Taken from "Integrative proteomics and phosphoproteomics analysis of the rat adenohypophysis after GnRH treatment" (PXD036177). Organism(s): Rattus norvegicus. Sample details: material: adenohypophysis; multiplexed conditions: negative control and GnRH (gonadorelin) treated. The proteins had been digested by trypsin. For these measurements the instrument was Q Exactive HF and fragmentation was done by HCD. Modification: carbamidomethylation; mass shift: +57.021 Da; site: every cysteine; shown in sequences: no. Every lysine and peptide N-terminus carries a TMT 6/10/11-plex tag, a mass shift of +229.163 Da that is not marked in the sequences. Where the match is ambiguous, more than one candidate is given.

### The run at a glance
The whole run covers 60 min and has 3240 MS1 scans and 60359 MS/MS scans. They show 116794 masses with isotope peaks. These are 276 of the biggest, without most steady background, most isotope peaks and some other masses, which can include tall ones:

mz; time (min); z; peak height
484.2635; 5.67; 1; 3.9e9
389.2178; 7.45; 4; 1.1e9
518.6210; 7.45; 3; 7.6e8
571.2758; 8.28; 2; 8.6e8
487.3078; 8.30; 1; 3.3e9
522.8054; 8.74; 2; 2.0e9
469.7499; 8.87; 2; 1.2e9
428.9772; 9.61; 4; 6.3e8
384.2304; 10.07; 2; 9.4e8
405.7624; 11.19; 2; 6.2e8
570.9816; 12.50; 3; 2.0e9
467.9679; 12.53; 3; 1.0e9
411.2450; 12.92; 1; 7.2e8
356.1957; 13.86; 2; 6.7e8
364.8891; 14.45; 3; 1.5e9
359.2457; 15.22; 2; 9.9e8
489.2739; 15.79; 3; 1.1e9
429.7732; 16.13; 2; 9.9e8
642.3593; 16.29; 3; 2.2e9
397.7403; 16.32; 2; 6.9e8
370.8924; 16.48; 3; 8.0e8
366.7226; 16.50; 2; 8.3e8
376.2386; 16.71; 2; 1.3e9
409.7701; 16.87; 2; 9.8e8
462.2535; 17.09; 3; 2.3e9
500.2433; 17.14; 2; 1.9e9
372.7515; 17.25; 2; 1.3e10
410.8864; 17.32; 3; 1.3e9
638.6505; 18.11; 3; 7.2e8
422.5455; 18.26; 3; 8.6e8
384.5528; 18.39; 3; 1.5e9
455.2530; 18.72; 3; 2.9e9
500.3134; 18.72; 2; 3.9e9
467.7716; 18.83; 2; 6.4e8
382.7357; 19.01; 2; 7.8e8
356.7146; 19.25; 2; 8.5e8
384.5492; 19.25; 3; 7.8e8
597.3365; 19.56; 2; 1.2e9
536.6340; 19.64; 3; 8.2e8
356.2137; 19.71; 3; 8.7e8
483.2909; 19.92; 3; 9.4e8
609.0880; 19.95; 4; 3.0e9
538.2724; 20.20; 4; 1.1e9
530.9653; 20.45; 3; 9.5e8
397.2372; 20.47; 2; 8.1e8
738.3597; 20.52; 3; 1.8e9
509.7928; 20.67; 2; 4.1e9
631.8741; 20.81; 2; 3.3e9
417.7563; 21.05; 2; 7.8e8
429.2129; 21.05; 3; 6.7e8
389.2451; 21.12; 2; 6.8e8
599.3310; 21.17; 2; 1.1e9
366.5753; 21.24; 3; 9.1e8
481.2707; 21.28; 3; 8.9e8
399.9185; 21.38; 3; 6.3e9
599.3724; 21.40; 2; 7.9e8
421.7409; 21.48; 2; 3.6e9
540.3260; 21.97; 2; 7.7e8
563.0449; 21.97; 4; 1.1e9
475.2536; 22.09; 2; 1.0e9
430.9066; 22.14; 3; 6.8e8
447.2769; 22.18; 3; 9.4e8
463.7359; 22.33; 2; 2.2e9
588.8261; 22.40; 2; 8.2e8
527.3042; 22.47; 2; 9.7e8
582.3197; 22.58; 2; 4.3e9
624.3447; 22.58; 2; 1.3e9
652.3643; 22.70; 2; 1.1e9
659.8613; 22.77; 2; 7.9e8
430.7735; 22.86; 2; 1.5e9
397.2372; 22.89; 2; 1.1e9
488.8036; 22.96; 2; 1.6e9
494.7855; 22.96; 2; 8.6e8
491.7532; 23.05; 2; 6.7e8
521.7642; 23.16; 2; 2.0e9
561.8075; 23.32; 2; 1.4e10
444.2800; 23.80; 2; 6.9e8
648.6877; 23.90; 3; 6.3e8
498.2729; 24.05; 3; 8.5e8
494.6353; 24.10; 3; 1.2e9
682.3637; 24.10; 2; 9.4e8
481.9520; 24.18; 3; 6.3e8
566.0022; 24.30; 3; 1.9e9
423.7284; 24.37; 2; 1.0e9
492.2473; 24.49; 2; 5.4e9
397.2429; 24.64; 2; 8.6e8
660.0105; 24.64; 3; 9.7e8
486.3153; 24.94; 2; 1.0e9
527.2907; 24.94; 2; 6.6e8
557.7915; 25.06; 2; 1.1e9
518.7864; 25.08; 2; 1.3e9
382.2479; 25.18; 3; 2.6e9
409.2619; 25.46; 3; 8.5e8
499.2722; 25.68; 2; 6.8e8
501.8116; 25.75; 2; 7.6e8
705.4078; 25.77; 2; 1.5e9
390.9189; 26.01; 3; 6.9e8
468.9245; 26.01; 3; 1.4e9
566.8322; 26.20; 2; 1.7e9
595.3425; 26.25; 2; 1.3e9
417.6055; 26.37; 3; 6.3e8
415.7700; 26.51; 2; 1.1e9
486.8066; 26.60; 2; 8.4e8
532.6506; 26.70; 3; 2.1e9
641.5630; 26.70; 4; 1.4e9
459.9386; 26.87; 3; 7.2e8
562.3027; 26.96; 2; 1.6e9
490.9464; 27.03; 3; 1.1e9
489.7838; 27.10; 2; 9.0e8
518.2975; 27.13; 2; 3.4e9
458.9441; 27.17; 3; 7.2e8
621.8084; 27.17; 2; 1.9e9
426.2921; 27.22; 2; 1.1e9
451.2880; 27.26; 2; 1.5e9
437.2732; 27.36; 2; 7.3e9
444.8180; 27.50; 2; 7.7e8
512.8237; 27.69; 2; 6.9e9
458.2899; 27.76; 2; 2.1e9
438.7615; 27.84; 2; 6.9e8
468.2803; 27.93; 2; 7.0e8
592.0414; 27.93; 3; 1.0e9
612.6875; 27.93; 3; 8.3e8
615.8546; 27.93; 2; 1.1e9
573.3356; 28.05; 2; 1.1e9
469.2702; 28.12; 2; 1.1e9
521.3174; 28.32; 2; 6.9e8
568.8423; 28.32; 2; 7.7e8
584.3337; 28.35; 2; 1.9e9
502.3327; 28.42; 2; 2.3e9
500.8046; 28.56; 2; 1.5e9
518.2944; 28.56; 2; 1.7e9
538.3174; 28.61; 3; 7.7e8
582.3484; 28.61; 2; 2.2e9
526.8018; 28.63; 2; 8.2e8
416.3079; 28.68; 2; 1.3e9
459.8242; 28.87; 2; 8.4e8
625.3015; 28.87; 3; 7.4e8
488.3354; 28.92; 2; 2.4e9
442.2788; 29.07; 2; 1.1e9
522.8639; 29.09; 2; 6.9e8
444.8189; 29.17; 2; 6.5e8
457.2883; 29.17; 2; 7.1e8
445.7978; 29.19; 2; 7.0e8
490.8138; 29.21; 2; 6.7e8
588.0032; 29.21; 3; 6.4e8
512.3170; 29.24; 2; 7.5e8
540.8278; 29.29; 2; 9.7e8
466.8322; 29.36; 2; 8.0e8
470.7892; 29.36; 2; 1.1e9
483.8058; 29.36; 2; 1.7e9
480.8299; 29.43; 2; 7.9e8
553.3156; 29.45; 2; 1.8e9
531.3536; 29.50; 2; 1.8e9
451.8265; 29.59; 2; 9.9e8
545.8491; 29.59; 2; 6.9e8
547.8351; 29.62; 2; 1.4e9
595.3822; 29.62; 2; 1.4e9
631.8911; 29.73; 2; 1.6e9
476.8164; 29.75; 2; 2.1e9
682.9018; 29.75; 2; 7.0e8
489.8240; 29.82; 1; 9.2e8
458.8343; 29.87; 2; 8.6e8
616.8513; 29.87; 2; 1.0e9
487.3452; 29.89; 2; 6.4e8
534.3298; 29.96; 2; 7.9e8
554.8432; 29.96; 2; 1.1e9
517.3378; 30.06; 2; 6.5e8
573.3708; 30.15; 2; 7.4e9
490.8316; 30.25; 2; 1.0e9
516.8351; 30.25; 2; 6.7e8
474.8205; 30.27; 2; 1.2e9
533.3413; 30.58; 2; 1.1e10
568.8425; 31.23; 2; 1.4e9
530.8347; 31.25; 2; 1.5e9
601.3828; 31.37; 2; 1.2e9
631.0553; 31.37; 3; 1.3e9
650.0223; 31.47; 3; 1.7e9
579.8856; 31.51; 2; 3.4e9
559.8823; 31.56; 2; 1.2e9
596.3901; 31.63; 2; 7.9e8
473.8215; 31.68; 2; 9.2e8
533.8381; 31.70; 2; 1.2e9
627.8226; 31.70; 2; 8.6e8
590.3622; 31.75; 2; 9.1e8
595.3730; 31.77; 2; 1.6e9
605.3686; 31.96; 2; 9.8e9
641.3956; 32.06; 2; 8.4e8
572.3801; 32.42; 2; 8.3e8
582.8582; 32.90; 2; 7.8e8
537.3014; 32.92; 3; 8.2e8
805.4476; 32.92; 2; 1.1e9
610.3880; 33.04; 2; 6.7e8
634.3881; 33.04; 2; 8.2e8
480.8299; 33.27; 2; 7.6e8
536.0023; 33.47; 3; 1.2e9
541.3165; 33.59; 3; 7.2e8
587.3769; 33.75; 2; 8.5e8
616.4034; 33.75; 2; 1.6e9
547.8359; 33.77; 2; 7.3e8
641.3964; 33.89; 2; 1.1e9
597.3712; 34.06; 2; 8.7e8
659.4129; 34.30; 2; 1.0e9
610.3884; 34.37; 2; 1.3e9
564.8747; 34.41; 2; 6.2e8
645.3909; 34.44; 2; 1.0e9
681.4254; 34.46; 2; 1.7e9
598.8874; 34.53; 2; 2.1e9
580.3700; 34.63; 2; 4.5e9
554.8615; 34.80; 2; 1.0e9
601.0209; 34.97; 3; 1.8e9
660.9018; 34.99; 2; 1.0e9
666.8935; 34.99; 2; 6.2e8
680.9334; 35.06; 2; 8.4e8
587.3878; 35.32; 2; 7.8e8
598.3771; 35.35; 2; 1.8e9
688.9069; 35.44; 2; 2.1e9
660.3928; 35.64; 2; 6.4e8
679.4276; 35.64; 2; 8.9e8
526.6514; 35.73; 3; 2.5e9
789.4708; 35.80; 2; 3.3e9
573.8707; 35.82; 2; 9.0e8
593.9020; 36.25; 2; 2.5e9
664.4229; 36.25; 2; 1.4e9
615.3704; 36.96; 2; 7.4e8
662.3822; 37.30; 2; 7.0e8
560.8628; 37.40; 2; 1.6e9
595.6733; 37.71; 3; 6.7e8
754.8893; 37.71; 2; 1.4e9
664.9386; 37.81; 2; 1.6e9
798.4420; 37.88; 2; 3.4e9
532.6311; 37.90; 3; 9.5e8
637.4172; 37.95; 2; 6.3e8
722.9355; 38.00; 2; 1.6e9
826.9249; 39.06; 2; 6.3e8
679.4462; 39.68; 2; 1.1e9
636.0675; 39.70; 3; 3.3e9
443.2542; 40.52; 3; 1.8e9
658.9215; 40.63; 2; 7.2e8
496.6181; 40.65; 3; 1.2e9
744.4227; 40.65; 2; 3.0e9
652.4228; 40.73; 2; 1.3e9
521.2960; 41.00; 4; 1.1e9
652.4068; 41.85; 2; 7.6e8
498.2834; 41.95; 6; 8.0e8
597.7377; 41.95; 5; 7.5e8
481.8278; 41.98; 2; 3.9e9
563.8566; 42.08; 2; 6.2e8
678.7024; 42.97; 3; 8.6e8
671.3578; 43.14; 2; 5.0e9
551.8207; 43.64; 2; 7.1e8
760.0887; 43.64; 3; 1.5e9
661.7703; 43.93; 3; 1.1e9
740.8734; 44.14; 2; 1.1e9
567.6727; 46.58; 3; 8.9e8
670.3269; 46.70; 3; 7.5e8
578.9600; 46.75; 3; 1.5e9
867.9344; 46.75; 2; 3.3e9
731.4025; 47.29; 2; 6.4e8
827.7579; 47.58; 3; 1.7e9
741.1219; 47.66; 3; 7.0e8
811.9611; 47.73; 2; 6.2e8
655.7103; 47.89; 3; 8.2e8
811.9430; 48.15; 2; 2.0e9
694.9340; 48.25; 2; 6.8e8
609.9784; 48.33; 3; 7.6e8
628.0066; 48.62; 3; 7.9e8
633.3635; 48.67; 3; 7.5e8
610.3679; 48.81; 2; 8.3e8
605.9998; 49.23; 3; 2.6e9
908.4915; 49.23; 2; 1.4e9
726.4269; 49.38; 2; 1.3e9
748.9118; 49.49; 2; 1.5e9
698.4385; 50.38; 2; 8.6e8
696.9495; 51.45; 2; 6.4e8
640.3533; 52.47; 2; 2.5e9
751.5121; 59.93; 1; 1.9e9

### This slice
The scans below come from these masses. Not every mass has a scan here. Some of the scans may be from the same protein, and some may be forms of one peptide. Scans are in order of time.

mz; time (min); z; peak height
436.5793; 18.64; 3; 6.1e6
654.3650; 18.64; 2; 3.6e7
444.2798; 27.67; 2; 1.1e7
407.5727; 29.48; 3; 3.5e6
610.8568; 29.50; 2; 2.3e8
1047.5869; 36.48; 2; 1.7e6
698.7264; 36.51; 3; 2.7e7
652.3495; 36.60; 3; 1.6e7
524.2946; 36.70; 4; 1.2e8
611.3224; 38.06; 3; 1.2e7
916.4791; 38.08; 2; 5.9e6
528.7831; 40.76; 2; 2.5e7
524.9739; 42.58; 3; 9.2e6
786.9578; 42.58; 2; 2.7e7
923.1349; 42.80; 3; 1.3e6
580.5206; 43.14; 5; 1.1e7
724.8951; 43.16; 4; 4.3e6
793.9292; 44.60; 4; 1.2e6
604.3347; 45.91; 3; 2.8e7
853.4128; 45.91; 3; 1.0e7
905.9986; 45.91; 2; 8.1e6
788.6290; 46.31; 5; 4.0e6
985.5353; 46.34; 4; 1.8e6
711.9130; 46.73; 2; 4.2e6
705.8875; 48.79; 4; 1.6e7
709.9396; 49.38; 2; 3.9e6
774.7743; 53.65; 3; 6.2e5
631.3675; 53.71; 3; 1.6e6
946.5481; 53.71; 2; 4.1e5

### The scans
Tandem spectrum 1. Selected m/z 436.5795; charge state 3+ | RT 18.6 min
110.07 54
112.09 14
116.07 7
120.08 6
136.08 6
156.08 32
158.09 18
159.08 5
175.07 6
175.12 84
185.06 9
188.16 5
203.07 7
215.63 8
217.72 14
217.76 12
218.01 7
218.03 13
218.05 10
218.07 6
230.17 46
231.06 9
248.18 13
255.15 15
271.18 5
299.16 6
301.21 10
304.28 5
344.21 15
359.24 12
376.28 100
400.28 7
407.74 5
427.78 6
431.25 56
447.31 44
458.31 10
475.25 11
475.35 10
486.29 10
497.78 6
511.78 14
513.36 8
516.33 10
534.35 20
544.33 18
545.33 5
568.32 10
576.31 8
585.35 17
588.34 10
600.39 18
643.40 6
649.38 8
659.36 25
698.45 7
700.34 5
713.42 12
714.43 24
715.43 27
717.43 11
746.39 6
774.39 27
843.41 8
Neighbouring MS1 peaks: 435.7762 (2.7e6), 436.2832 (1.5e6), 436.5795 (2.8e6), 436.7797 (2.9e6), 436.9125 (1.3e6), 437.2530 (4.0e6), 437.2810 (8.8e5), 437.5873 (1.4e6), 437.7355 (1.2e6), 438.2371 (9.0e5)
Ion assignments: y1 +K = 376.28, y2 +A = 447.31, y3 +S = 534.35, y4 +D = 649.38, b1 +N = 344.21, b2 +S = 431.25, b3 +L = 544.33, b4 +D = 659.36, b5 +D = 774.39, y5-H2O = 746.39, b6-H2O = 843.41, a3 = 516.33, intact tag = 230.17
Proposed peptide: NSLDDSAK, probability 99%
Source protein: Signal peptidase complex subunit 2 (Spcs2, D3ZD11)

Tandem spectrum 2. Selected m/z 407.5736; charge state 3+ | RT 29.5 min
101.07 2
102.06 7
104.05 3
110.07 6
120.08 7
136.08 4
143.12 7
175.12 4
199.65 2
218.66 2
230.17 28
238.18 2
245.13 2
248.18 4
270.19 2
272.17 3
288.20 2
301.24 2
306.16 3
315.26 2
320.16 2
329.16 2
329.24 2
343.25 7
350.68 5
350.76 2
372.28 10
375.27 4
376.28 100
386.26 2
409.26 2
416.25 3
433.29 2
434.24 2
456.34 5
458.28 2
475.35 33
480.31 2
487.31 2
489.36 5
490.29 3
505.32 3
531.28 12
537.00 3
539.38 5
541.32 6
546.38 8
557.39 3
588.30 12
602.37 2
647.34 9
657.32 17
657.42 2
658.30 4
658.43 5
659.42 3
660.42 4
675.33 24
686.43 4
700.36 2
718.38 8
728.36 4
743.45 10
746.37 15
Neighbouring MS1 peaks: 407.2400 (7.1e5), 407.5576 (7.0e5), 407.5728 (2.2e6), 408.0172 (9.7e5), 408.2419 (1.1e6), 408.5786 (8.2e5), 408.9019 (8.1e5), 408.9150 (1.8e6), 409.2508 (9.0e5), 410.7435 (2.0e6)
Ion assignments: y1 +K = 376.28, y2 +V = 475.35, y2 2+ = 238.18, y3 +A = 546.38, b1 +W = 416.25, b2 +D = 531.28, b3 +G = 588.30, b4 +S = 675.33, b5 +A = 746.37, b4-H2O = 657.32, b5-H2O = 728.36, a4 = 647.34, a5 = 718.38, intact tag = 230.17
Proposed peptide: WDGSAVK, probability 98%
Source protein: Signal peptidase complex subunit 2 (Spcs2, D3ZD11)

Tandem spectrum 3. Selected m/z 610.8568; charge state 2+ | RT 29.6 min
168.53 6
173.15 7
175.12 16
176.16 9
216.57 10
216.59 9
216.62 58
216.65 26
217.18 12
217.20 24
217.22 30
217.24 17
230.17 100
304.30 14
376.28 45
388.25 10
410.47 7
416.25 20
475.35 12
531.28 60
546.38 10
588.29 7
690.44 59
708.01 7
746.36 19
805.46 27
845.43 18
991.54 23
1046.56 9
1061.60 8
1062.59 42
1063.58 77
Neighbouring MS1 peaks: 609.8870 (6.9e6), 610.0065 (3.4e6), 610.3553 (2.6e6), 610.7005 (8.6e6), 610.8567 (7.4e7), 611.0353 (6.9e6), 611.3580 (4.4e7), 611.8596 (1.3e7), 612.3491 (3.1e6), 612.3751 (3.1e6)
The same neutral mass as scan 2, in a different charge state and at about the same time. The peaks in common include that scan's b1, b2, b3, b5, y1, y2 and y3.
Ion assignments: y1 +K = 376.28, y2 +V = 475.35, y3 +A = 546.38, y5 +GS = 690.44, y6 +D = 805.46, b1 +W = 416.25, b2 +D = 531.28, b3 +G = 588.29, b5 +SA = 746.36, b6 +V = 845.43, a1 = 388.25, intact tag = 230.17
Proposed peptide: WDGSAVK, probability 99%
Source protein: Signal peptidase complex subunit 2 (Spcs2, D3ZD11)

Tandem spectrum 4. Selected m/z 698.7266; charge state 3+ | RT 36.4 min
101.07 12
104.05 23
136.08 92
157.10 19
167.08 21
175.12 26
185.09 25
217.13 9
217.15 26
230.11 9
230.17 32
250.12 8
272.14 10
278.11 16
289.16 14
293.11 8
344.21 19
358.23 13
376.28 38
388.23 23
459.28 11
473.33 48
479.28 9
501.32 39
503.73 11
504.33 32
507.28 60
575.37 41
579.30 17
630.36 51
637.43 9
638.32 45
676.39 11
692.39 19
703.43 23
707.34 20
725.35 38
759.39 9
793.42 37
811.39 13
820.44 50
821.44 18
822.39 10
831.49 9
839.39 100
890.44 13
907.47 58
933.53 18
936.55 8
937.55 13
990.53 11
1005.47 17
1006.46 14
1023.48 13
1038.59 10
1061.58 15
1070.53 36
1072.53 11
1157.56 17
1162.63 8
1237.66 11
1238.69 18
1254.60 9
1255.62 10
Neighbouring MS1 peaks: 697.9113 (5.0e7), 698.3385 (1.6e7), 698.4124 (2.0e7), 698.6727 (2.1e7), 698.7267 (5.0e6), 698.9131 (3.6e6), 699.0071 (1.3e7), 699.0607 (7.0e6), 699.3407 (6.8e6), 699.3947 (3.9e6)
Ion assignments: y1 +K = 376.28, y2 +Q = 504.33, y3 +A = 575.37, y4 +Q = 703.43, y5 +Q = 831.49, b3 +EGY = 579.30, b4 +L = 692.39, b5 +Q = 820.44, b6 +I = 933.53, b7 +G = 990.53, b8 +A = 1061.58, b9 +T = 1162.63, int GAT = 230.11, immonium Q = 101.07, immonium Y = 136.08, intact tag = 230.17
Proposed peptide: EGYLQIGATTQQAQK, probability 99%
Source protein: Carboxylesterase 1C (Ces1c, P10959) (or a close relative)

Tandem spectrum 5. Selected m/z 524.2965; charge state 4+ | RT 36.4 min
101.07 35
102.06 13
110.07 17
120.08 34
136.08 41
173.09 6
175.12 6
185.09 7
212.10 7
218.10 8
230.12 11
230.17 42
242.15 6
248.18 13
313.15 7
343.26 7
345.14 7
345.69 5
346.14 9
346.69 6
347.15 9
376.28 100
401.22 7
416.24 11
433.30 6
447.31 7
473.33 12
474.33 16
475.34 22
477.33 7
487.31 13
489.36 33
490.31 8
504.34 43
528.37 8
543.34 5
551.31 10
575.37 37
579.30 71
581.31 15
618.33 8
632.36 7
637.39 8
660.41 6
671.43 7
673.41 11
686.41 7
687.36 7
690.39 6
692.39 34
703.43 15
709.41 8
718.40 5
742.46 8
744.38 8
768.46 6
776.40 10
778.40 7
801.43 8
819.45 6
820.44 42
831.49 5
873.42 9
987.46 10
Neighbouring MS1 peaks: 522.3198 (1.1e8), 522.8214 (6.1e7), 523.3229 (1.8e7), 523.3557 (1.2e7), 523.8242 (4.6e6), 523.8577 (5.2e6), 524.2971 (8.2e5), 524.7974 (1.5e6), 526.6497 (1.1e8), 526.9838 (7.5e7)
The same neutral mass as scan 4, in a different charge state and at about the same time. Shared peaks include that scan's b3, b4, b5, y1, y2, y3, y4 and y5.
Ion assignments: y1 +K = 376.28, y2 +Q = 504.34, y3 +A = 575.37, y4 +Q = 703.43, y5 +Q = 831.49, b2 +EG = 416.24, b3 +Y = 579.30, b4 +L = 692.39, b5 +Q = 820.44, y2-NH3 = 487.31, y4-NH3 = 686.41, a3 = 551.31, int AT = 173.09, int TQ-H2O = 212.10, int TQ = 230.12, int LQ = 242.15, immonium Q = 101.07, immonium E = 102.06, immonium Y = 136.08, intact tag = 230.17
Proposed peptide: EGYLQIGATTQQAQK, probability 99%
Source protein: Carboxylesterase 1C (Ces1c, P10959) (or a close relative)

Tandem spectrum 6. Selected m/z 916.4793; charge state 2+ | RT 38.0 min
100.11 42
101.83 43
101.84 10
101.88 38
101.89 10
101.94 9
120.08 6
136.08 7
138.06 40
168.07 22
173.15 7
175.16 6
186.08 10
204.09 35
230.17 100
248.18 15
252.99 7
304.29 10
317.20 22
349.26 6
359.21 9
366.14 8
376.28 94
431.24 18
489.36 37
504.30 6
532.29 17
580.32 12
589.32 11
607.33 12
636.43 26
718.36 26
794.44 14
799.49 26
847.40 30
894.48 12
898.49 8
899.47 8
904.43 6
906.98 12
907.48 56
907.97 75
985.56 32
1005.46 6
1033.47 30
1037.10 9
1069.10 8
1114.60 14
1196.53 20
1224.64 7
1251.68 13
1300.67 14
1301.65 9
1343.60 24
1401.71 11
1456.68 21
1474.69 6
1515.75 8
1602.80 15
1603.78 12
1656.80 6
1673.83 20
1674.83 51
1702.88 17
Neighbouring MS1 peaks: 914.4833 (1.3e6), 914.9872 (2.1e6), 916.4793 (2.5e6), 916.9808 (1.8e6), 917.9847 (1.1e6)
Ion assignments: y1 +K = 376.28, y2 +L = 489.36, y3 +F = 636.43, y4 +Y = 799.49, y6 +GE = 985.56, y7 +E = 1114.60, y9 +GE = 1300.67, y10 +T = 1401.71, y11 +N = 1515.75, b1 +S = 317.20, b2 +N = 431.24, b3 +T = 532.29, b4 +G = 589.32, b5 +E = 718.36, b6 +E = 847.40, b7 +G = 904.43, b8 +E = 1033.47, b9 +Y = 1196.53, b10 +F = 1343.60, b11 +L = 1456.68, a3 = 504.30, parent-H2O 2+ = 907.48, parent-NH3 2+ = 907.97, immonium F = 120.08, immonium Y = 136.08, intact tag = 230.17
Proposed peptide: SNTGEEGEYFLK, probability 99%
Source protein: NOVA alternative splicing regulator 2 (Nova2, F1M4H5)

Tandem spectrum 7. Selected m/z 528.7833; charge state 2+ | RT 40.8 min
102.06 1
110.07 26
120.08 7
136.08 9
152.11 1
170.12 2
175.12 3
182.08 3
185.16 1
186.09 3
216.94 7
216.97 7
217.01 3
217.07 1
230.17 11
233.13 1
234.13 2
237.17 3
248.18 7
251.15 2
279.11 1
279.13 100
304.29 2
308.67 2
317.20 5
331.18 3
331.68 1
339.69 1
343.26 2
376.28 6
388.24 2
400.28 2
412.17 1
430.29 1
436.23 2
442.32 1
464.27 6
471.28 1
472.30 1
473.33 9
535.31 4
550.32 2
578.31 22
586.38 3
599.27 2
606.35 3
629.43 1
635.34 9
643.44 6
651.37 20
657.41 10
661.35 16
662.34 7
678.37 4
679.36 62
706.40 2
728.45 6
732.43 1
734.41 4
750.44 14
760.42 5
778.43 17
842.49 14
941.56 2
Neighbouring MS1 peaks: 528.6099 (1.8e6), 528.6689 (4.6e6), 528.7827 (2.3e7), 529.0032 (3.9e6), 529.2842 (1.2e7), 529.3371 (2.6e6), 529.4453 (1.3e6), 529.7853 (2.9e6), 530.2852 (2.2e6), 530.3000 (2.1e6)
Ion assignments: y1 +Y = 182.08, y2 +P = 279.13, b1 +S = 317.20, b2 +F = 464.27, b3 +N = 578.31, b4 +T = 679.36, b5 +V = 778.43, b4-H2O = 661.35, b4-NH3 = 662.34, b5-H2O = 760.42, a3 = 550.32, a4 = 651.37, a5 = 750.44, immonium F = 120.08, immonium Y = 136.08, intact tag = 230.17
Proposed peptide: SFNTVPY, probability 98%
Source protein: Carboxylesterase 1C (Ces1c, P10959) (or a close relative)

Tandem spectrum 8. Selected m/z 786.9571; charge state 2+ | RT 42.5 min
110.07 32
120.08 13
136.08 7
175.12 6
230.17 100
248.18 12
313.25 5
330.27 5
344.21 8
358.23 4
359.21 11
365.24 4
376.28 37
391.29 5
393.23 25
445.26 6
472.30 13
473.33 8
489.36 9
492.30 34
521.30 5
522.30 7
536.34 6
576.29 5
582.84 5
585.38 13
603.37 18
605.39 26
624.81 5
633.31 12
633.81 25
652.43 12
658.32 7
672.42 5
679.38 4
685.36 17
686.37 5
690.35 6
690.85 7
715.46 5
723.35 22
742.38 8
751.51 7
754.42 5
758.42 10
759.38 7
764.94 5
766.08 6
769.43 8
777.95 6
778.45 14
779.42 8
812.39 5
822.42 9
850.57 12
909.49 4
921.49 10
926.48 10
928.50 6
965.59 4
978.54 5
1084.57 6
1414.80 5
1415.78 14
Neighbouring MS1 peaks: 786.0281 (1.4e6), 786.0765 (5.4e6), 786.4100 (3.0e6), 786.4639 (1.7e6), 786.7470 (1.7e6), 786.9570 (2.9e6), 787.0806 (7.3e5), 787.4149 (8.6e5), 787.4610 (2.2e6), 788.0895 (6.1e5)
Ion assignments: y1 +K = 376.28, y2 +L = 489.36, y3 +Y = 652.43, y4 +V = 751.51, y5 +V = 850.57, y6 +D = 965.59, b1 +N = 344.21, b2 +T = 445.26, b4 +YD = 723.35, b5 +V = 822.42, b6 +V = 921.49, b7 +Y = 1084.57, parent-H2O 2+ = 777.95, parent-NH3 2+ = 778.45, immonium Y = 136.08, intact tag = 230.17
Proposed peptide: NTYDVVYLK, probability 99%
Source protein: Disks large homolog 4 (Dlg4, P31016)

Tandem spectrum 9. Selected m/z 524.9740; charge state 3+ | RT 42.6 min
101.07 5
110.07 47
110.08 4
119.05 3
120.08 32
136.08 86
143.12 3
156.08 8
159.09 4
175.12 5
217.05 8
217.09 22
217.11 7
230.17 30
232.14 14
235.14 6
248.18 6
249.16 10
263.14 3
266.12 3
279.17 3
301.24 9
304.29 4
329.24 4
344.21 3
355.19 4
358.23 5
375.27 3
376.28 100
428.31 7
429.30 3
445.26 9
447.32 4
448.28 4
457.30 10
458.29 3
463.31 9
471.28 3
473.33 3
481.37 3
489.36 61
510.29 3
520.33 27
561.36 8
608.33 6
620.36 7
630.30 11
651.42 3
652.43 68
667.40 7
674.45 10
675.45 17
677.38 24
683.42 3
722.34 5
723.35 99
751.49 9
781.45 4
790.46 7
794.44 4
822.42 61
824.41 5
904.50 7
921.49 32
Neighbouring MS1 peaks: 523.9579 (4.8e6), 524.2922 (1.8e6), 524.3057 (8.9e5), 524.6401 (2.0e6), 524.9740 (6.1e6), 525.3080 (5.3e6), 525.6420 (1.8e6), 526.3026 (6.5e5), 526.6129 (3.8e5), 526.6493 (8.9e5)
The same neutral mass as scan 8, in a different charge state and at about the same time. The peaks in common include scan 8's b2, b4, b5, b6, y1, y2, y3 and y4.
Ion assignments: y1 +K = 376.28, y2 +L = 489.36, y3 +Y = 652.43, y4 +V = 751.49, b1 +N = 344.21, b2 +T = 445.26, b3 +Y = 608.33, b4 +D = 723.35, b5 +V = 822.42, b6 +V = 921.49, int VY-CO = 235.14, int VY = 263.14, immonium Y = 136.08, intact tag = 230.17
Proposed peptide: NTYDVVYLK, probability 99%
Source protein: Disks large homolog 4 (Dlg4, P31016)

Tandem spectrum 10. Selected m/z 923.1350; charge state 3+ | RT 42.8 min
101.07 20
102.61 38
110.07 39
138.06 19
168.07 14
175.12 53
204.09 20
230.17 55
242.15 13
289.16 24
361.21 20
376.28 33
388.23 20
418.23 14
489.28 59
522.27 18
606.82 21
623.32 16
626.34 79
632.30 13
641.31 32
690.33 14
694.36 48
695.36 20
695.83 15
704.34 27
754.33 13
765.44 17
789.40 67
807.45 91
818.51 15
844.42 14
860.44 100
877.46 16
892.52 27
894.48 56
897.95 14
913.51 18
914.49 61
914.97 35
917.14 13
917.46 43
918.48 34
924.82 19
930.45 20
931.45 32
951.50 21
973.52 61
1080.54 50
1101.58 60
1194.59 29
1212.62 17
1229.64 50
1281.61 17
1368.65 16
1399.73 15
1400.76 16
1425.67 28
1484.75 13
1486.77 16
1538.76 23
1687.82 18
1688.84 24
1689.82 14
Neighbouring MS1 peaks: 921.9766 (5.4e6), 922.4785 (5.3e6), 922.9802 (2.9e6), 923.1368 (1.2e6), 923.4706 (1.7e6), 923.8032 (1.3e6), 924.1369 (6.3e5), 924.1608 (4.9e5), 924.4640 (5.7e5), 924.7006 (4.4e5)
Ion assignments: y1 +R = 175.12, y2 +N = 289.16, y3 +V = 388.23, y4 +T = 489.28, y5 +H = 626.34, y6 +Y = 789.40, y7 +A = 860.44, y8 +L = 973.52, y9 +Q = 1101.58, y10 +Q = 1229.64, y12 +GL = 1399.73, y13 +S = 1486.77, y15 2+ +NS = 844.42, b2 +YE = 522.27, b3 +T = 623.32, b4 +A = 694.36, b5 +L = 807.45, b6 +S = 894.48, b7 +G = 951.50, b8 +E = 1080.54, b9 +N = 1194.59, b10 +S = 1281.61, b11 +S = 1368.65, b12 +G = 1425.67, b13 +L = 1538.76, y10-NH3 = 1212.62, y10-NH3 2+ = 606.82, parent-H2O 3+ = 917.14, parent-NH3 3+ = 917.46, int LQ = 242.15, immonium Q = 101.07, immonium H = 110.07, intact tag = 230.17
Proposed peptide: YETALSGENSSGLQQLAYHTVNR, probability 99%
Source protein: Sorting nexin 19 (Snx19, D3ZXB9)

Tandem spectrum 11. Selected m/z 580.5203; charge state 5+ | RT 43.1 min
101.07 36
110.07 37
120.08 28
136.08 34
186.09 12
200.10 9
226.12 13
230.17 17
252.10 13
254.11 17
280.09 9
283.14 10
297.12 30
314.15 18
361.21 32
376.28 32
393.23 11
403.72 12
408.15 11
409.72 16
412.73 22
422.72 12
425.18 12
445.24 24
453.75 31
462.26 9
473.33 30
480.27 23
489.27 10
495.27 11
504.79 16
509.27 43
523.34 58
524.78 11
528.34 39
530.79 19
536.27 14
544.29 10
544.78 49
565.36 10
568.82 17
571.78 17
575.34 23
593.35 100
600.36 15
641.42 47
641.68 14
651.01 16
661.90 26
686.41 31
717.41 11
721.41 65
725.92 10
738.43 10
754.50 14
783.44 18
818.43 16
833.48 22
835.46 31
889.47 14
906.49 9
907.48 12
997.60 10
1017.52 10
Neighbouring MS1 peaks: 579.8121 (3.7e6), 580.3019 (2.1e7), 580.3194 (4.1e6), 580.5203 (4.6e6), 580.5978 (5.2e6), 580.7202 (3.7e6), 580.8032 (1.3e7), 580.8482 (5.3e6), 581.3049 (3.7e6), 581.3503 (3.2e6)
Ion assignments: y1 +K = 376.28, y2 +F = 523.34, y3 +Y = 686.41, y4 +F = 833.48, b4 = 600.36, b6 2+ +HS = 412.73, b8 2+ +IA = 504.79, b9 2+ +Q = 568.82, b15 2+ = 907.48, b16 3+ +H = 651.01, b6-H2O 2+ = 403.72, int NAQ = 314.15, immonium Q = 101.07, immonium H = 110.07, immonium F = 120.08, immonium Y = 136.08, intact tag = 230.17
Proposed peptide: EALGHSIAQLNAQHNHIFYFK isolated at M+2, probability 50% or EALGHSIAQLNAQHNHLFYFK isolated at M+2, probability 50%
These differ only by I and L, which have the same mass.
Source protein: T-kininogen 1 (Map1, P01048) (or a close relative)

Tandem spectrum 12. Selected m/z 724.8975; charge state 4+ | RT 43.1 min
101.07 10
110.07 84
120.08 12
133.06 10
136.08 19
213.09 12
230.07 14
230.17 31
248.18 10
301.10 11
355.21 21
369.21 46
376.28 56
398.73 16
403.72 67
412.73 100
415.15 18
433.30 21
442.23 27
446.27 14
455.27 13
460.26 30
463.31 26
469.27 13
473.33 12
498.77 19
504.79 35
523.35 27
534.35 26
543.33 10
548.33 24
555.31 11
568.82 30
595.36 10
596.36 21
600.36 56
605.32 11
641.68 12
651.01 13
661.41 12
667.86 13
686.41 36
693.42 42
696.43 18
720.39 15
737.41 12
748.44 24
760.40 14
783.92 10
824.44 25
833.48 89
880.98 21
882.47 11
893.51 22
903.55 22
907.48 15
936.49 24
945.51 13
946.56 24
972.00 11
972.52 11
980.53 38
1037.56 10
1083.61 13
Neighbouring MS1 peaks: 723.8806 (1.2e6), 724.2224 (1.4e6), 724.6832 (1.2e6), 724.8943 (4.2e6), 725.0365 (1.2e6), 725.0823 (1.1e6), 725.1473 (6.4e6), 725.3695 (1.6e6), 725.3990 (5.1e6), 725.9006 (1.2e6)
Ion assignments: y1 +K = 376.28, y2 +F = 523.35, y3 +Y = 686.41, y4 +F = 833.48, y5 +I = 946.56, y6 +H = 1083.61, y8 2+ +HN = 667.86, y12 2+ = 880.98, y14 2+ +AQ = 980.53, b3 +EAL = 543.33, b4 +G = 600.36, b5 +H = 737.41, b5 2+ = 369.21, b6 +S = 824.44, b6 2+ = 412.73, b7 2+ +I = 469.27, b8 2+ +A = 504.79, b9 2+ +Q = 568.82, b15 2+ = 907.48, b15 3+ = 605.32, b16 3+ +H = 651.01, y13-NH3 2+ = 936.49, y14-NH3 2+ = 972.00, b6-H2O 2+ = 403.72, b7-H2O 2+ = 460.26, parent-H2O 4+ = 720.39, immonium Q = 101.07, immonium H = 110.07, immonium F = 120.08, immonium Y = 136.08, intact tag = 230.17
Proposed peptide: EALGHSIAQLNAQHNHIFYFK, probability 50% or EALGHSIAQLNAQHNHLFYFK, probability 50%
These differ only by I and L, which have the same mass.
Source protein: T-kininogen 1 (Map1, P01048) (or a close relative)

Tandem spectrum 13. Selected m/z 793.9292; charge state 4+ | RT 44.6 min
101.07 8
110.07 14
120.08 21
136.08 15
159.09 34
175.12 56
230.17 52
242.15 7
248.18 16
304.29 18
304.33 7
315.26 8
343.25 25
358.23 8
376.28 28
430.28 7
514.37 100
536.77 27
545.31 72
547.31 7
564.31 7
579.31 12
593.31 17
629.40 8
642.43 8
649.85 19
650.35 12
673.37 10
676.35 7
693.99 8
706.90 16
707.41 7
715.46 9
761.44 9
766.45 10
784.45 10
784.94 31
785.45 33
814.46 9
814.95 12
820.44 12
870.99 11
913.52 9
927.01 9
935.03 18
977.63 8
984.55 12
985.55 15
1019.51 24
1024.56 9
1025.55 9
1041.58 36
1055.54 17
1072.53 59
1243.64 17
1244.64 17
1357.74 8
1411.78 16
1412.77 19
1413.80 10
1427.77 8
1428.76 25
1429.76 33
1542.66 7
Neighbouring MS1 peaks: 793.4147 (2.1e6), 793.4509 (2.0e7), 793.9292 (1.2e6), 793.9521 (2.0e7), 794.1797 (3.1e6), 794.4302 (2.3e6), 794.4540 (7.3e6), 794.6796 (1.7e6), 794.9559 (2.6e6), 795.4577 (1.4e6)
Ion assignments: y1 +R = 175.12, y4 +LQE = 545.31, y9 = 1055.54, y10 2+ +K = 706.90, y12 2+ +SQ = 814.46, y13 2+ +L = 870.99, y14 2+ +Q = 935.03, y15 2+ +V = 984.55, b3 +AVM[+15.9949] = 547.31, b4 +E = 676.35, b8 = 1019.51, immonium Q = 101.07, immonium W = 159.09, intact tag = 230.17, y12 2+ isotope = 814.95
Proposed peptide: AVM[+15.9949]EQSGAWVQLSQKPEGINLQER, probability 90%
Source protein: NOVA alternative splicing regulator 2 (Nova2, F1M4H5)
Likely interfering peptide: LSDQFHDILIR (2+, m/z 793.45): y4 = 514.37, y5 = 629.40, b4 = 673.37, y6 = 766.45, b5 = 820.44, y7 = 913.52, b7 = 1072.53, y10 = 1243.64, b10 = 1411.78

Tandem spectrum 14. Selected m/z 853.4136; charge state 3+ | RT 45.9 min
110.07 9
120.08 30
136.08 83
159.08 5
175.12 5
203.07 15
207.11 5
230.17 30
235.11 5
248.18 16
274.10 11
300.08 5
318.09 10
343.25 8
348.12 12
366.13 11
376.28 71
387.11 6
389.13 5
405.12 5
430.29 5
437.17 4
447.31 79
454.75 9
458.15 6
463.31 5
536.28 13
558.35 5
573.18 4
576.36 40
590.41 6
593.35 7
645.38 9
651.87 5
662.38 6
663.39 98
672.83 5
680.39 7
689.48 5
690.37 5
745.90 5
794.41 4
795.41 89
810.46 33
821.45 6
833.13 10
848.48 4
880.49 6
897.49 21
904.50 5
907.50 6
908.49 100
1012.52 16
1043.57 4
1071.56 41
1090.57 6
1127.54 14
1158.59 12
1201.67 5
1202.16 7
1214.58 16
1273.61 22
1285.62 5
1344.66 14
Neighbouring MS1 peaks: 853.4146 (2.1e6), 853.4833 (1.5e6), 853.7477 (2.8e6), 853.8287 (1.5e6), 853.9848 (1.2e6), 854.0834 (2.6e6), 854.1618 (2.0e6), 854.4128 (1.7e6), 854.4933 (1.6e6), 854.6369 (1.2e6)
Ion assignments: y1 +K = 376.28, y2 +A = 447.31, y3 +E = 576.36, y4 +S = 663.39, y5 +F = 810.46, y6 +S = 897.49, y7 +D = 1012.52, y8 +D = 1127.54, y9 +S = 1214.58, y10 +A = 1285.62, b1 +L = 343.25, b2 +S = 430.29, b3 +Y = 593.35, b4 +S = 680.39, b5 +D = 795.41, b6 +I = 908.49, b7 +Y = 1071.56, b8 +S = 1158.59, b9 +D = 1273.61, b10 +A = 1344.66, y3-H2O = 558.35, y4-H2O = 645.38, int AS = 159.08, int SD = 203.07, int SF-CO = 207.11, int SF = 235.11, int SDA = 274.10, int SDD-H2O = 300.08, int SDD = 318.09, int YSD-H2O = 348.12, int YSD = 366.13, int DASD = 389.13, int SDDS = 405.12, int YSDA = 437.17, immonium F = 120.08, immonium Y = 136.08, intact tag = 230.17
Proposed peptide: LSYSDIYSDASDDSFSEAK, probability 99%
Source protein: CTP synthase 2 (Ctps2, Q5U2N0)

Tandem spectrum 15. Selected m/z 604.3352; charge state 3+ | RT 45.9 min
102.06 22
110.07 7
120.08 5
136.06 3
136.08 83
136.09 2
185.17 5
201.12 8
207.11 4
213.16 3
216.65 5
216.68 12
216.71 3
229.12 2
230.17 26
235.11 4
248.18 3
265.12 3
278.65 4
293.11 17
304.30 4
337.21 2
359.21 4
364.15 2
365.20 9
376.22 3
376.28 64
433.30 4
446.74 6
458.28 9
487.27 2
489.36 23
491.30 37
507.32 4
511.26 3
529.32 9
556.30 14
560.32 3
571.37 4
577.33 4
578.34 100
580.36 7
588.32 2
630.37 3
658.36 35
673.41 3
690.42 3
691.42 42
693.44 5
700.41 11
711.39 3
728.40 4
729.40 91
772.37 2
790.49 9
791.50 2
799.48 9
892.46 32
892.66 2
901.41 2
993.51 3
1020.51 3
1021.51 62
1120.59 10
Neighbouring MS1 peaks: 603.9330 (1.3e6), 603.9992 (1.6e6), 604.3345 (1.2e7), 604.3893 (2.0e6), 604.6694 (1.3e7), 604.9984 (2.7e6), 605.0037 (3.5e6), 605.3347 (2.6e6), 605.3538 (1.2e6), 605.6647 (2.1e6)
Ion assignments: y1 +K = 376.28, y2 +D = 491.30, y3 +S = 578.34, y4 +L = 691.42, y5 +V = 790.49, b1 +E = 359.21, b2 +V = 458.28, b3 +A = 529.32, b4 +E = 658.36, b5 +A = 729.40, b6 +Y = 892.46, b7 +E = 1021.51, y3-H2O = 560.32, y4-H2O = 673.41, y4-H2O 2+ = 337.21, b5-H2O = 711.39, a4 = 630.37, a7 = 993.51, int VL-CO = 185.17, int LS = 201.12, int AY-CO = 207.11, int VL = 213.16, int EV = 229.12, int AY = 235.11, int YE-CO = 265.12, int YE = 293.11, int EAY = 364.15, immonium E = 102.06, immonium Y = 136.08, intact tag = 230.17
Proposed peptide: EVAEAYEVLSDK, probability 99%
Source protein: DnaJ heat shock protein family (Hsp40) member B2 (Dnajb2, A0A8I6A3U5)

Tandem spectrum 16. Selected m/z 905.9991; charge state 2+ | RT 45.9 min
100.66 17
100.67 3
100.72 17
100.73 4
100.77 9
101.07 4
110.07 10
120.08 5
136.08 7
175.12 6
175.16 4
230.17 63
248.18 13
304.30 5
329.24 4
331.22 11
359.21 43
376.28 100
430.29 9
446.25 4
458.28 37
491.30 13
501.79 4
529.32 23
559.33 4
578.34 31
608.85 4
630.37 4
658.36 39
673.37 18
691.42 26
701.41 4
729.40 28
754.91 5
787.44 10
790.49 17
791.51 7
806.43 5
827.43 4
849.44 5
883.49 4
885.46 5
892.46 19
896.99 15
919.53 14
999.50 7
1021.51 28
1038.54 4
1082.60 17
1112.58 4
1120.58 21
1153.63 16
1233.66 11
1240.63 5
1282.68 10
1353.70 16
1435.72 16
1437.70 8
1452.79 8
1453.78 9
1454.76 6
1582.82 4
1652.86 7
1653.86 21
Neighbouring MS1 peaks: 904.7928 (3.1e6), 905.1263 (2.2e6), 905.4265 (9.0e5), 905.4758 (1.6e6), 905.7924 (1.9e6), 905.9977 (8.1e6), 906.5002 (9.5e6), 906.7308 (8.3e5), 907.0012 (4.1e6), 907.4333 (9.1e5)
Same neutral mass as scan 15, in a different charge state and at about the same time. The peaks in common include scan 15's b5, b6, b7, y1, y2, y3, y4 and y5.
Ion assignments: y1 +K = 376.28, y2 +D = 491.30, y3 +S = 578.34, y4 +L = 691.42, y5 +V = 790.49, y6 +E = 919.53, y7 +Y = 1082.60, y8 +A = 1153.63, y9 +E = 1282.68, y10 +A = 1353.70, y11 +V = 1452.79, b1 +E = 359.21, b2 +V = 458.28, b3 +A = 529.32, b4 +E = 658.36, b5 +A = 729.40, b6 +Y = 892.46, b7 +E = 1021.51, b8 +V = 1120.58, b9 +L = 1233.66, b11 +SD = 1435.72, a1 = 331.22, a2 = 430.29, a4 = 630.37, parent-H2O 2+ = 896.99, immonium Y = 136.08, intact tag = 230.17, y11 isotope = 1453.78
Proposed peptide: EVAEAYEVLSDK, probability 99%
Source protein: DnaJ heat shock protein family (Hsp40) member B2 (Dnajb2, A0A8I6A3U5)

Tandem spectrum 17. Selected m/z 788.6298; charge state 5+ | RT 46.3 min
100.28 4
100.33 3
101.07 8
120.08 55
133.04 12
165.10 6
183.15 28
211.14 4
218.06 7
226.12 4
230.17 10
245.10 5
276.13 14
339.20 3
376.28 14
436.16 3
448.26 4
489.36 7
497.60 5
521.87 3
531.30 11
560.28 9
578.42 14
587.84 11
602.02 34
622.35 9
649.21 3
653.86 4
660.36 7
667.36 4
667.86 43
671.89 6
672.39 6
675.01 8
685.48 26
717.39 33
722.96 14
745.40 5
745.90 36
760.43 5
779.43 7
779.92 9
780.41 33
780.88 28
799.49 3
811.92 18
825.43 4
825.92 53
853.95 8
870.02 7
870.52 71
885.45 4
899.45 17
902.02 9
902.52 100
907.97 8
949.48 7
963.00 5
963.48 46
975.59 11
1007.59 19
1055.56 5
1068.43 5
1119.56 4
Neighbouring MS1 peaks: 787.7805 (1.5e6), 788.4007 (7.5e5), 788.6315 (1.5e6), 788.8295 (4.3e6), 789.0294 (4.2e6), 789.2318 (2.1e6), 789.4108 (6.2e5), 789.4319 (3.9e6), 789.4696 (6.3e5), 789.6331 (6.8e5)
Ion assignments: y1 +K = 376.28, y2 +L = 489.36, y4 +PV = 685.48, y5 2+ +K = 521.87, y6 2+ +L = 578.42, y9 2+ +SSD = 722.96, y12 2+ +PM[+15.9949]D = 902.52, y12 3+ = 602.02, y14 2+ +PI = 1007.59, b5 2+ = 531.30, b6 2+ +L = 587.84, b7 2+ +C = 667.86, b8 2+ +V = 717.39, b9 2+ +G = 745.90, b10 2+ +C = 825.92, b11 2+ +F = 899.45, b12 2+ +Q = 963.48, y12-CH4SO 2+ = 870.52, y14-CH4SO 2+ = 975.59, int PI-CO = 183.15, int PI = 211.14, int GC = 218.06, int QP = 226.12, int PM[+15.9949] = 245.10, int FQ = 276.13, int QPI = 339.20, int CFQ = 436.16, int PM[+15.9949]DSSD = 649.21, immonium Q = 101.07, immonium F = 120.08, immonium C(cam) = 133.04, intact tag = 230.17
Proposed peptide: KTEEDLCVGCFQPIPM[+15.9949]DSSDLKPVLK, probability 99%
Source protein: T-kininogen 1 (Map1, P01048) (or a close relative)

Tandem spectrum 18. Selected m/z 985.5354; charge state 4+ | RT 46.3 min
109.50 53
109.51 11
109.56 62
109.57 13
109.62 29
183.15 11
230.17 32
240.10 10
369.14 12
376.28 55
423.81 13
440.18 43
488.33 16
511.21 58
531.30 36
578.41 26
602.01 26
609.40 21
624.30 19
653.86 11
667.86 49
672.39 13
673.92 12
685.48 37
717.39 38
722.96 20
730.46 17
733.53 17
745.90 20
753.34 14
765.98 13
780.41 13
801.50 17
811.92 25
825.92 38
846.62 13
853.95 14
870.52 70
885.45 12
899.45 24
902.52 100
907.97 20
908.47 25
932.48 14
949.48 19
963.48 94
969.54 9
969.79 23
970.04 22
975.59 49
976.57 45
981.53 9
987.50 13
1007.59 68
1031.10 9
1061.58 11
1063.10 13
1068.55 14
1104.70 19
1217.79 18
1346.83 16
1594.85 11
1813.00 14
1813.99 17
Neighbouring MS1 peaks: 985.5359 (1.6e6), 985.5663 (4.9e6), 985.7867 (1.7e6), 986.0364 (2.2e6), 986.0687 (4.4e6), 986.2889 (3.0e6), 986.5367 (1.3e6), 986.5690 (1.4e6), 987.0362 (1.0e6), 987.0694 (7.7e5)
Same neutral mass as scan 17, in a different charge state and at about the same time. Shared peaks include scan 17's b12 2+, y1, y4, y6 2+, y9 2+, y12 2+, y12 3+ and y14 2+.
Ion assignments: y1 +K = 376.28, y4 +PVL = 685.48, y6 2+ +LK = 578.41, y9 2+ +SSD = 722.96, y12 2+ +PM[+15.9949]D = 902.52, y12 3+ = 602.01, y14 2+ +PI = 1007.59, b5 = 1061.58, b5 2+ = 531.30, b7 2+ +LC = 667.86, b8 2+ +V = 717.39, b9 2+ +G = 745.90, b10 2+ +C = 825.92, b11 2+ +F = 899.45, b12 2+ +Q = 963.48, b14 2+ +PI = 1068.55, y12-CH4SO 2+ = 870.52, y14-CH4SO 2+ = 975.59, y15-NH3 2+ = 1063.10, parent-CH4SO 4+ = 969.54, intact tag = 230.17, parent-CH4SO 4+ isotope = 969.79, parent-CH4SO 4+ 2nd isotope = 970.04
Proposed peptide: KTEEDLCVGCFQPIPM[+15.9949]DSSDLKPVLK, probability 90%
Source protein: T-kininogen 1 (Map1, P01048) (or a close relative)

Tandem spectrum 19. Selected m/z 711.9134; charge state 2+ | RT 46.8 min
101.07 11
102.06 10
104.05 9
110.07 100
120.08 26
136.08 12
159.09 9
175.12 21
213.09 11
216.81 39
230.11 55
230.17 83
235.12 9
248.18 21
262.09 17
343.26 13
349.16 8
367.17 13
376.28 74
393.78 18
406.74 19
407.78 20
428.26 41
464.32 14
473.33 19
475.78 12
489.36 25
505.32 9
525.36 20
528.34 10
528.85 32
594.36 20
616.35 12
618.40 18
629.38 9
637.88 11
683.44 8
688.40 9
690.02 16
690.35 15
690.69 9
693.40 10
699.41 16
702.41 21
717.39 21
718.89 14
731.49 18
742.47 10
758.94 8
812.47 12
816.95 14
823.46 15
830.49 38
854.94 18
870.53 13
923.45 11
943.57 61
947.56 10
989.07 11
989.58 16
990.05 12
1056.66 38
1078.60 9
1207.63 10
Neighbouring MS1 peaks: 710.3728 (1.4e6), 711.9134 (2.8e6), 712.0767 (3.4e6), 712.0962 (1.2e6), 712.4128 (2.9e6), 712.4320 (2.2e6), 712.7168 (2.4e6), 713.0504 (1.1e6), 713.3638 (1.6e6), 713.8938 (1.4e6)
Ion assignments: y2 +PN = 230.11, y3 +H = 367.17, b4 = 616.35, b5 +T = 717.39, b6 +I = 830.49, b7 +L = 943.57, b8 +I = 1056.66, y2-NH3 = 213.09, y3-H2O = 349.16, b6-H2O = 812.47, immonium H = 110.07, intact tag = 230.17
Proposed peptide: SDIATILIHPN, probability 99%
Source protein: Serine protease HTRA3 (Htra3, D3ZA76)

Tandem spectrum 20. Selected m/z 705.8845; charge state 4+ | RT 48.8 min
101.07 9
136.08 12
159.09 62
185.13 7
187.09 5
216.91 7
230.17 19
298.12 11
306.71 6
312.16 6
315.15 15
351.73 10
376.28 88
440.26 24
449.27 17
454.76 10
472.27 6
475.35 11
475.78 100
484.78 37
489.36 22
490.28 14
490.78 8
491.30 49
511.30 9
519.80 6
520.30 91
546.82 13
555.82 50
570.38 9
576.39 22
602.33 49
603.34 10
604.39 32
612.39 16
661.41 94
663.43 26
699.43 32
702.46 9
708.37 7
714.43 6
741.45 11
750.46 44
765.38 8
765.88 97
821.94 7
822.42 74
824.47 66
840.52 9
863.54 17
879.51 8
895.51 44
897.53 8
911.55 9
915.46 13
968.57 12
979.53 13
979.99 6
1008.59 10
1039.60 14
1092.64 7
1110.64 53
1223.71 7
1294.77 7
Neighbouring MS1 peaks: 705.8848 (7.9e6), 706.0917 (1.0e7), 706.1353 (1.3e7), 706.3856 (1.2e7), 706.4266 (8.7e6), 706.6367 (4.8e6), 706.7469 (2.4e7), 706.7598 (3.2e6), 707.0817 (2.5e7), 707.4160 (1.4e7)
Ion assignments: y1 +K = 376.28, y2 +L = 489.36, y3 +S = 576.39, y4 +S = 663.43, y5 +S = 750.46, y6 +L = 863.54, b2 +KD = 702.46, b2 2+ = 351.73, b7 2+ = 602.33, b9 2+ +PD = 708.37, b10 2+ +D = 765.88, b11 2+ +I = 822.42, b12 2+ +W = 915.46, immonium Q = 101.07, immonium W = 159.09, intact tag = 230.17
Proposed peptide: KDPTGMDPDDIWQLSSSLK, probability 99%
Source protein: Signal peptidase complex subunit 2 (Spcs2, D3ZD11)

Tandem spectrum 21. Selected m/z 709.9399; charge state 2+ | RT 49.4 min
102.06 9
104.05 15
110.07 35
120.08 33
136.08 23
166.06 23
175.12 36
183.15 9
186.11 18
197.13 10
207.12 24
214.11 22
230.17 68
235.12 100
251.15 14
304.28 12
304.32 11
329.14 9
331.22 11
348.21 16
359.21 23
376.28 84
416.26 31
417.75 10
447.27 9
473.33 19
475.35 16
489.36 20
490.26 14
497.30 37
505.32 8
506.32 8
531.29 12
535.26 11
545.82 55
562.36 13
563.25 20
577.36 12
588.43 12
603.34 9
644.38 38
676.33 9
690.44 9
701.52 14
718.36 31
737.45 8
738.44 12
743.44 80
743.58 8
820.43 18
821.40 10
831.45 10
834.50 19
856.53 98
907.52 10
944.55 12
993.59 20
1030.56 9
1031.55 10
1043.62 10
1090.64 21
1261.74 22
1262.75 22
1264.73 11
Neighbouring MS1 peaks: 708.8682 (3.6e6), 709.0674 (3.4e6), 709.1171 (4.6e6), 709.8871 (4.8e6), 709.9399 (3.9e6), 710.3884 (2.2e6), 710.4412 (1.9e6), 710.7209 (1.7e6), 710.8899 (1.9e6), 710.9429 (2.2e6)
Ion assignments: y1 +K = 376.28, y2 +V = 475.35, y3 +L = 588.43, y4 +I = 701.52, b1 +E = 359.21, b2 +M = 490.26, b3 +L = 603.34, b4 +D = 718.36, b5 +I = 831.45, b6 +L = 944.55, b7 +V = 1043.62, a1 = 331.22, immonium E = 102.06, immonium M = 104.05, intact tag = 230.17
Proposed peptide: EMLDILVK, probability 99%
Source protein: Rho GTPase-activating protein 10 (Arhgap10, A6IYL0)

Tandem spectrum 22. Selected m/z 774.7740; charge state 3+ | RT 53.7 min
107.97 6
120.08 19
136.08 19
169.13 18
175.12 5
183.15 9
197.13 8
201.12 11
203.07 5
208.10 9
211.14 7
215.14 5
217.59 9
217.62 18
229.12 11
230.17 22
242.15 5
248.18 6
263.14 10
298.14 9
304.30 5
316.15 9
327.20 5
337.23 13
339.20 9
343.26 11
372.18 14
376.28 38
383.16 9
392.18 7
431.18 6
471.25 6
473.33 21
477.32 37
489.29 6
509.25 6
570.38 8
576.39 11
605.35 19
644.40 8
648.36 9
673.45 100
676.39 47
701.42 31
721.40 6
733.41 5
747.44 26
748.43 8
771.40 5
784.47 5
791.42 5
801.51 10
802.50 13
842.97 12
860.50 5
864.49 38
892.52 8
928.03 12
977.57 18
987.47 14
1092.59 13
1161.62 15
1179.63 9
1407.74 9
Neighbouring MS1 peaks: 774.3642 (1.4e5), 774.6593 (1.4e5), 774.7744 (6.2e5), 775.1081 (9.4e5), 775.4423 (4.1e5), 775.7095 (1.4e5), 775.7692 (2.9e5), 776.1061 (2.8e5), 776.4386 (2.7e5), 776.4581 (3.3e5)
Ion assignments: y1 +K = 376.28, y2 +T = 477.32, y3 +V = 576.39, y4 +P = 673.45, y4 2+ = 337.23, y5 +E = 802.50, b1 +L = 343.26, b3 +NL = 570.38, b4 +M = 701.42, b5 +Y = 864.49, b6 +I = 977.57, b7 +D = 1092.59, b8 +S = 1179.63, b10 +ID = 1407.74, y5-H2O = 784.47, y11-NH3 2+ = 721.40, b8-H2O = 1161.62, int PV-CO = 169.13, int PV = 197.13, int SI = 201.12, int DS = 203.07, int ID = 229.12, int IDS-H2O = 298.14, int IDS = 316.15, int YID = 392.18, int DSID = 431.18, int IDLE = 471.25, immonium Y = 136.08, intact tag = 230.17
Proposed peptide: LNLMYIDSIDLEPVTK, probability 99%
Source protein: CTP synthase 2 (Ctps2, Q5U2N0)

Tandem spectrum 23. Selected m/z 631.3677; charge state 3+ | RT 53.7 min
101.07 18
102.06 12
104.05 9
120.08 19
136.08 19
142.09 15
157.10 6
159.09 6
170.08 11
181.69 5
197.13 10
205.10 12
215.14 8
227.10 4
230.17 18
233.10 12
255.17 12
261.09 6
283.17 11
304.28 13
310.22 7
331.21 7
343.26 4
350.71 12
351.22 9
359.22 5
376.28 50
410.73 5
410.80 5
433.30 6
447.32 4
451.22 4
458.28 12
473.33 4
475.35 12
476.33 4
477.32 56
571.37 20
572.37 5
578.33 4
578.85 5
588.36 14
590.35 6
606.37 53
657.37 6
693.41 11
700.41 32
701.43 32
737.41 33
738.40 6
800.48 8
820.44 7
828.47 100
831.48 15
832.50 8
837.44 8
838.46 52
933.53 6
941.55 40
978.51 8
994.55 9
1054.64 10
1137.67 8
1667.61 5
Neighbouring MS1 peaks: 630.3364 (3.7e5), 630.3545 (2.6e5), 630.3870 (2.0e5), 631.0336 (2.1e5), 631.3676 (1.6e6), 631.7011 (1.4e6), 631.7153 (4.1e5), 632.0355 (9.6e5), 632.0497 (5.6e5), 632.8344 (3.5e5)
Ion assignments: y1 +K = 376.28, y2 +T = 477.32, y3 +E = 606.37, y4 +M = 737.41, y5 +T = 838.46, b1 +L = 343.26, b2 +D = 458.28, b3 +L = 571.37, b4 +E = 700.41, b5 +Q = 828.47, b6 +L = 941.55, b7 +L = 1054.64, y3-H2O = 588.36, y5-H2O = 820.44, y5-H2O 2+ = 410.73, y6-H2O = 933.53, b8-H2O = 1137.67, int LT-H2O = 197.13, int TM-CO = 205.10, int LT = 215.14, int TM = 233.10, int ME = 261.09, immonium Q = 101.07, immonium E = 102.06, immonium M = 104.05, intact tag = 230.17
Proposed peptide: LDLEQLLTMETK, probability 99%
Source protein: Engulfment and cell motility protein 3 (Elmo3, Q499U2)

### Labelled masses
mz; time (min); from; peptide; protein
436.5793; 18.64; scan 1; NSLDDSAK; Spcs2
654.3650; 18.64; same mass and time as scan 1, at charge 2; NSLDDSAK; Spcs2
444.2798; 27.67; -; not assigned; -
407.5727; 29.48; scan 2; WDGSAVK; Spcs2
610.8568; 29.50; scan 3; WDGSAVK; Spcs2
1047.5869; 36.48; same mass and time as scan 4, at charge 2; EGYLQIGATTQQAQK; Ces1c (or a close relative)
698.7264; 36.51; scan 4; EGYLQIGATTQQAQK; Ces1c (or a close relative)
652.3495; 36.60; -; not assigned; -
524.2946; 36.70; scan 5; EGYLQIGATTQQAQK; Ces1c (or a close relative)
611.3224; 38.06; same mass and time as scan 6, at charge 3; SNTGEEGEYFLK; Nova2
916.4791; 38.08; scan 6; SNTGEEGEYFLK; Nova2
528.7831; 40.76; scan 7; SFNTVPY; Ces1c (or a close relative)
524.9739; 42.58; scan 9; NTYDVVYLK; Dlg4
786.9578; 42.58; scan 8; NTYDVVYLK; Dlg4
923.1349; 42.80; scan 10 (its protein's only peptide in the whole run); YETALSGENSSGLQQLAYHTVNR; Snx19 (rests on one peptide)
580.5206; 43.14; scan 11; EALGHSIAQLNAQHNHIFYFK isolated at M+2 (I or L uncertain); Map1 (or a close relative)
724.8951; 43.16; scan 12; EALGHSIAQLNAQHNHIFYFK (I or L uncertain); Map1 (or a close relative)
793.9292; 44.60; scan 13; AVM[+15.9949]EQSGAWVQLSQKPEGINLQER; Nova2
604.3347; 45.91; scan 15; EVAEAYEVLSDK; Dnajb2
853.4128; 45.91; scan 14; LSYSDIYSDASDDSFSEAK; Ctps2
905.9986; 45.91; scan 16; EVAEAYEVLSDK; Dnajb2
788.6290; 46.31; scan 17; KTEEDLCVGCFQPIPM[+15.9949]DSSDLKPVLK; Map1 (or a close relative)
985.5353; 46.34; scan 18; KTEEDLCVGCFQPIPM[+15.9949]DSSDLKPVLK; Map1 (or a close relative)
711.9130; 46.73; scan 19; SDIATILIHPN; Htra3
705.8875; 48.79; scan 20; KDPTGMDPDDIWQLSSSLK; Spcs2
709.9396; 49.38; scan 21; EMLDILVK; Arhgap10
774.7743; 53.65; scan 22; LNLMYIDSIDLEPVTK; Ctps2
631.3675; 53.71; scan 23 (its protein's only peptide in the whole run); LDLEQLLTMETK; Elmo3 (rests on one peptide)
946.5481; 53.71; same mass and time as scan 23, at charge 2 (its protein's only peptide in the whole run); LDLEQLLTMETK; Elmo3 (rests on one peptide)

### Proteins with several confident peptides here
- Scans 1, 2, 3 and 20: 3 peptides of Signal peptidase complex subunit 2 (Spcs2, D3ZD11). These scans cover residues 51-65 and 146-164 of its 226 residues.
- Scans 4, 5 and 7: 2 peptides of Carboxylesterase 1C (Ces1c, P10959). These scans cover residues 326-332 and 509-523 of its 549 residues. Each could also come from a close relative.
- Scans 6 and 13: 2 peptides of NOVA alternative splicing regulator 2 (Nova2, F1M4H5). These scans cover residues 89-100 and 219-242 of its 656 residues.
- Scans 11, 12, 17 and 18: 2 peptides of T-kininogen 1 (Map1, P01048). These scans cover residues 135-160 and 279-299 of its 430 residues. Each could also come from a close relative.
- Scans 14 and 22: 2 peptides of CTP synthase 2 (Ctps2, Q5U2N0). These scans cover residues 332-347 and 561-579 of its 586 residues.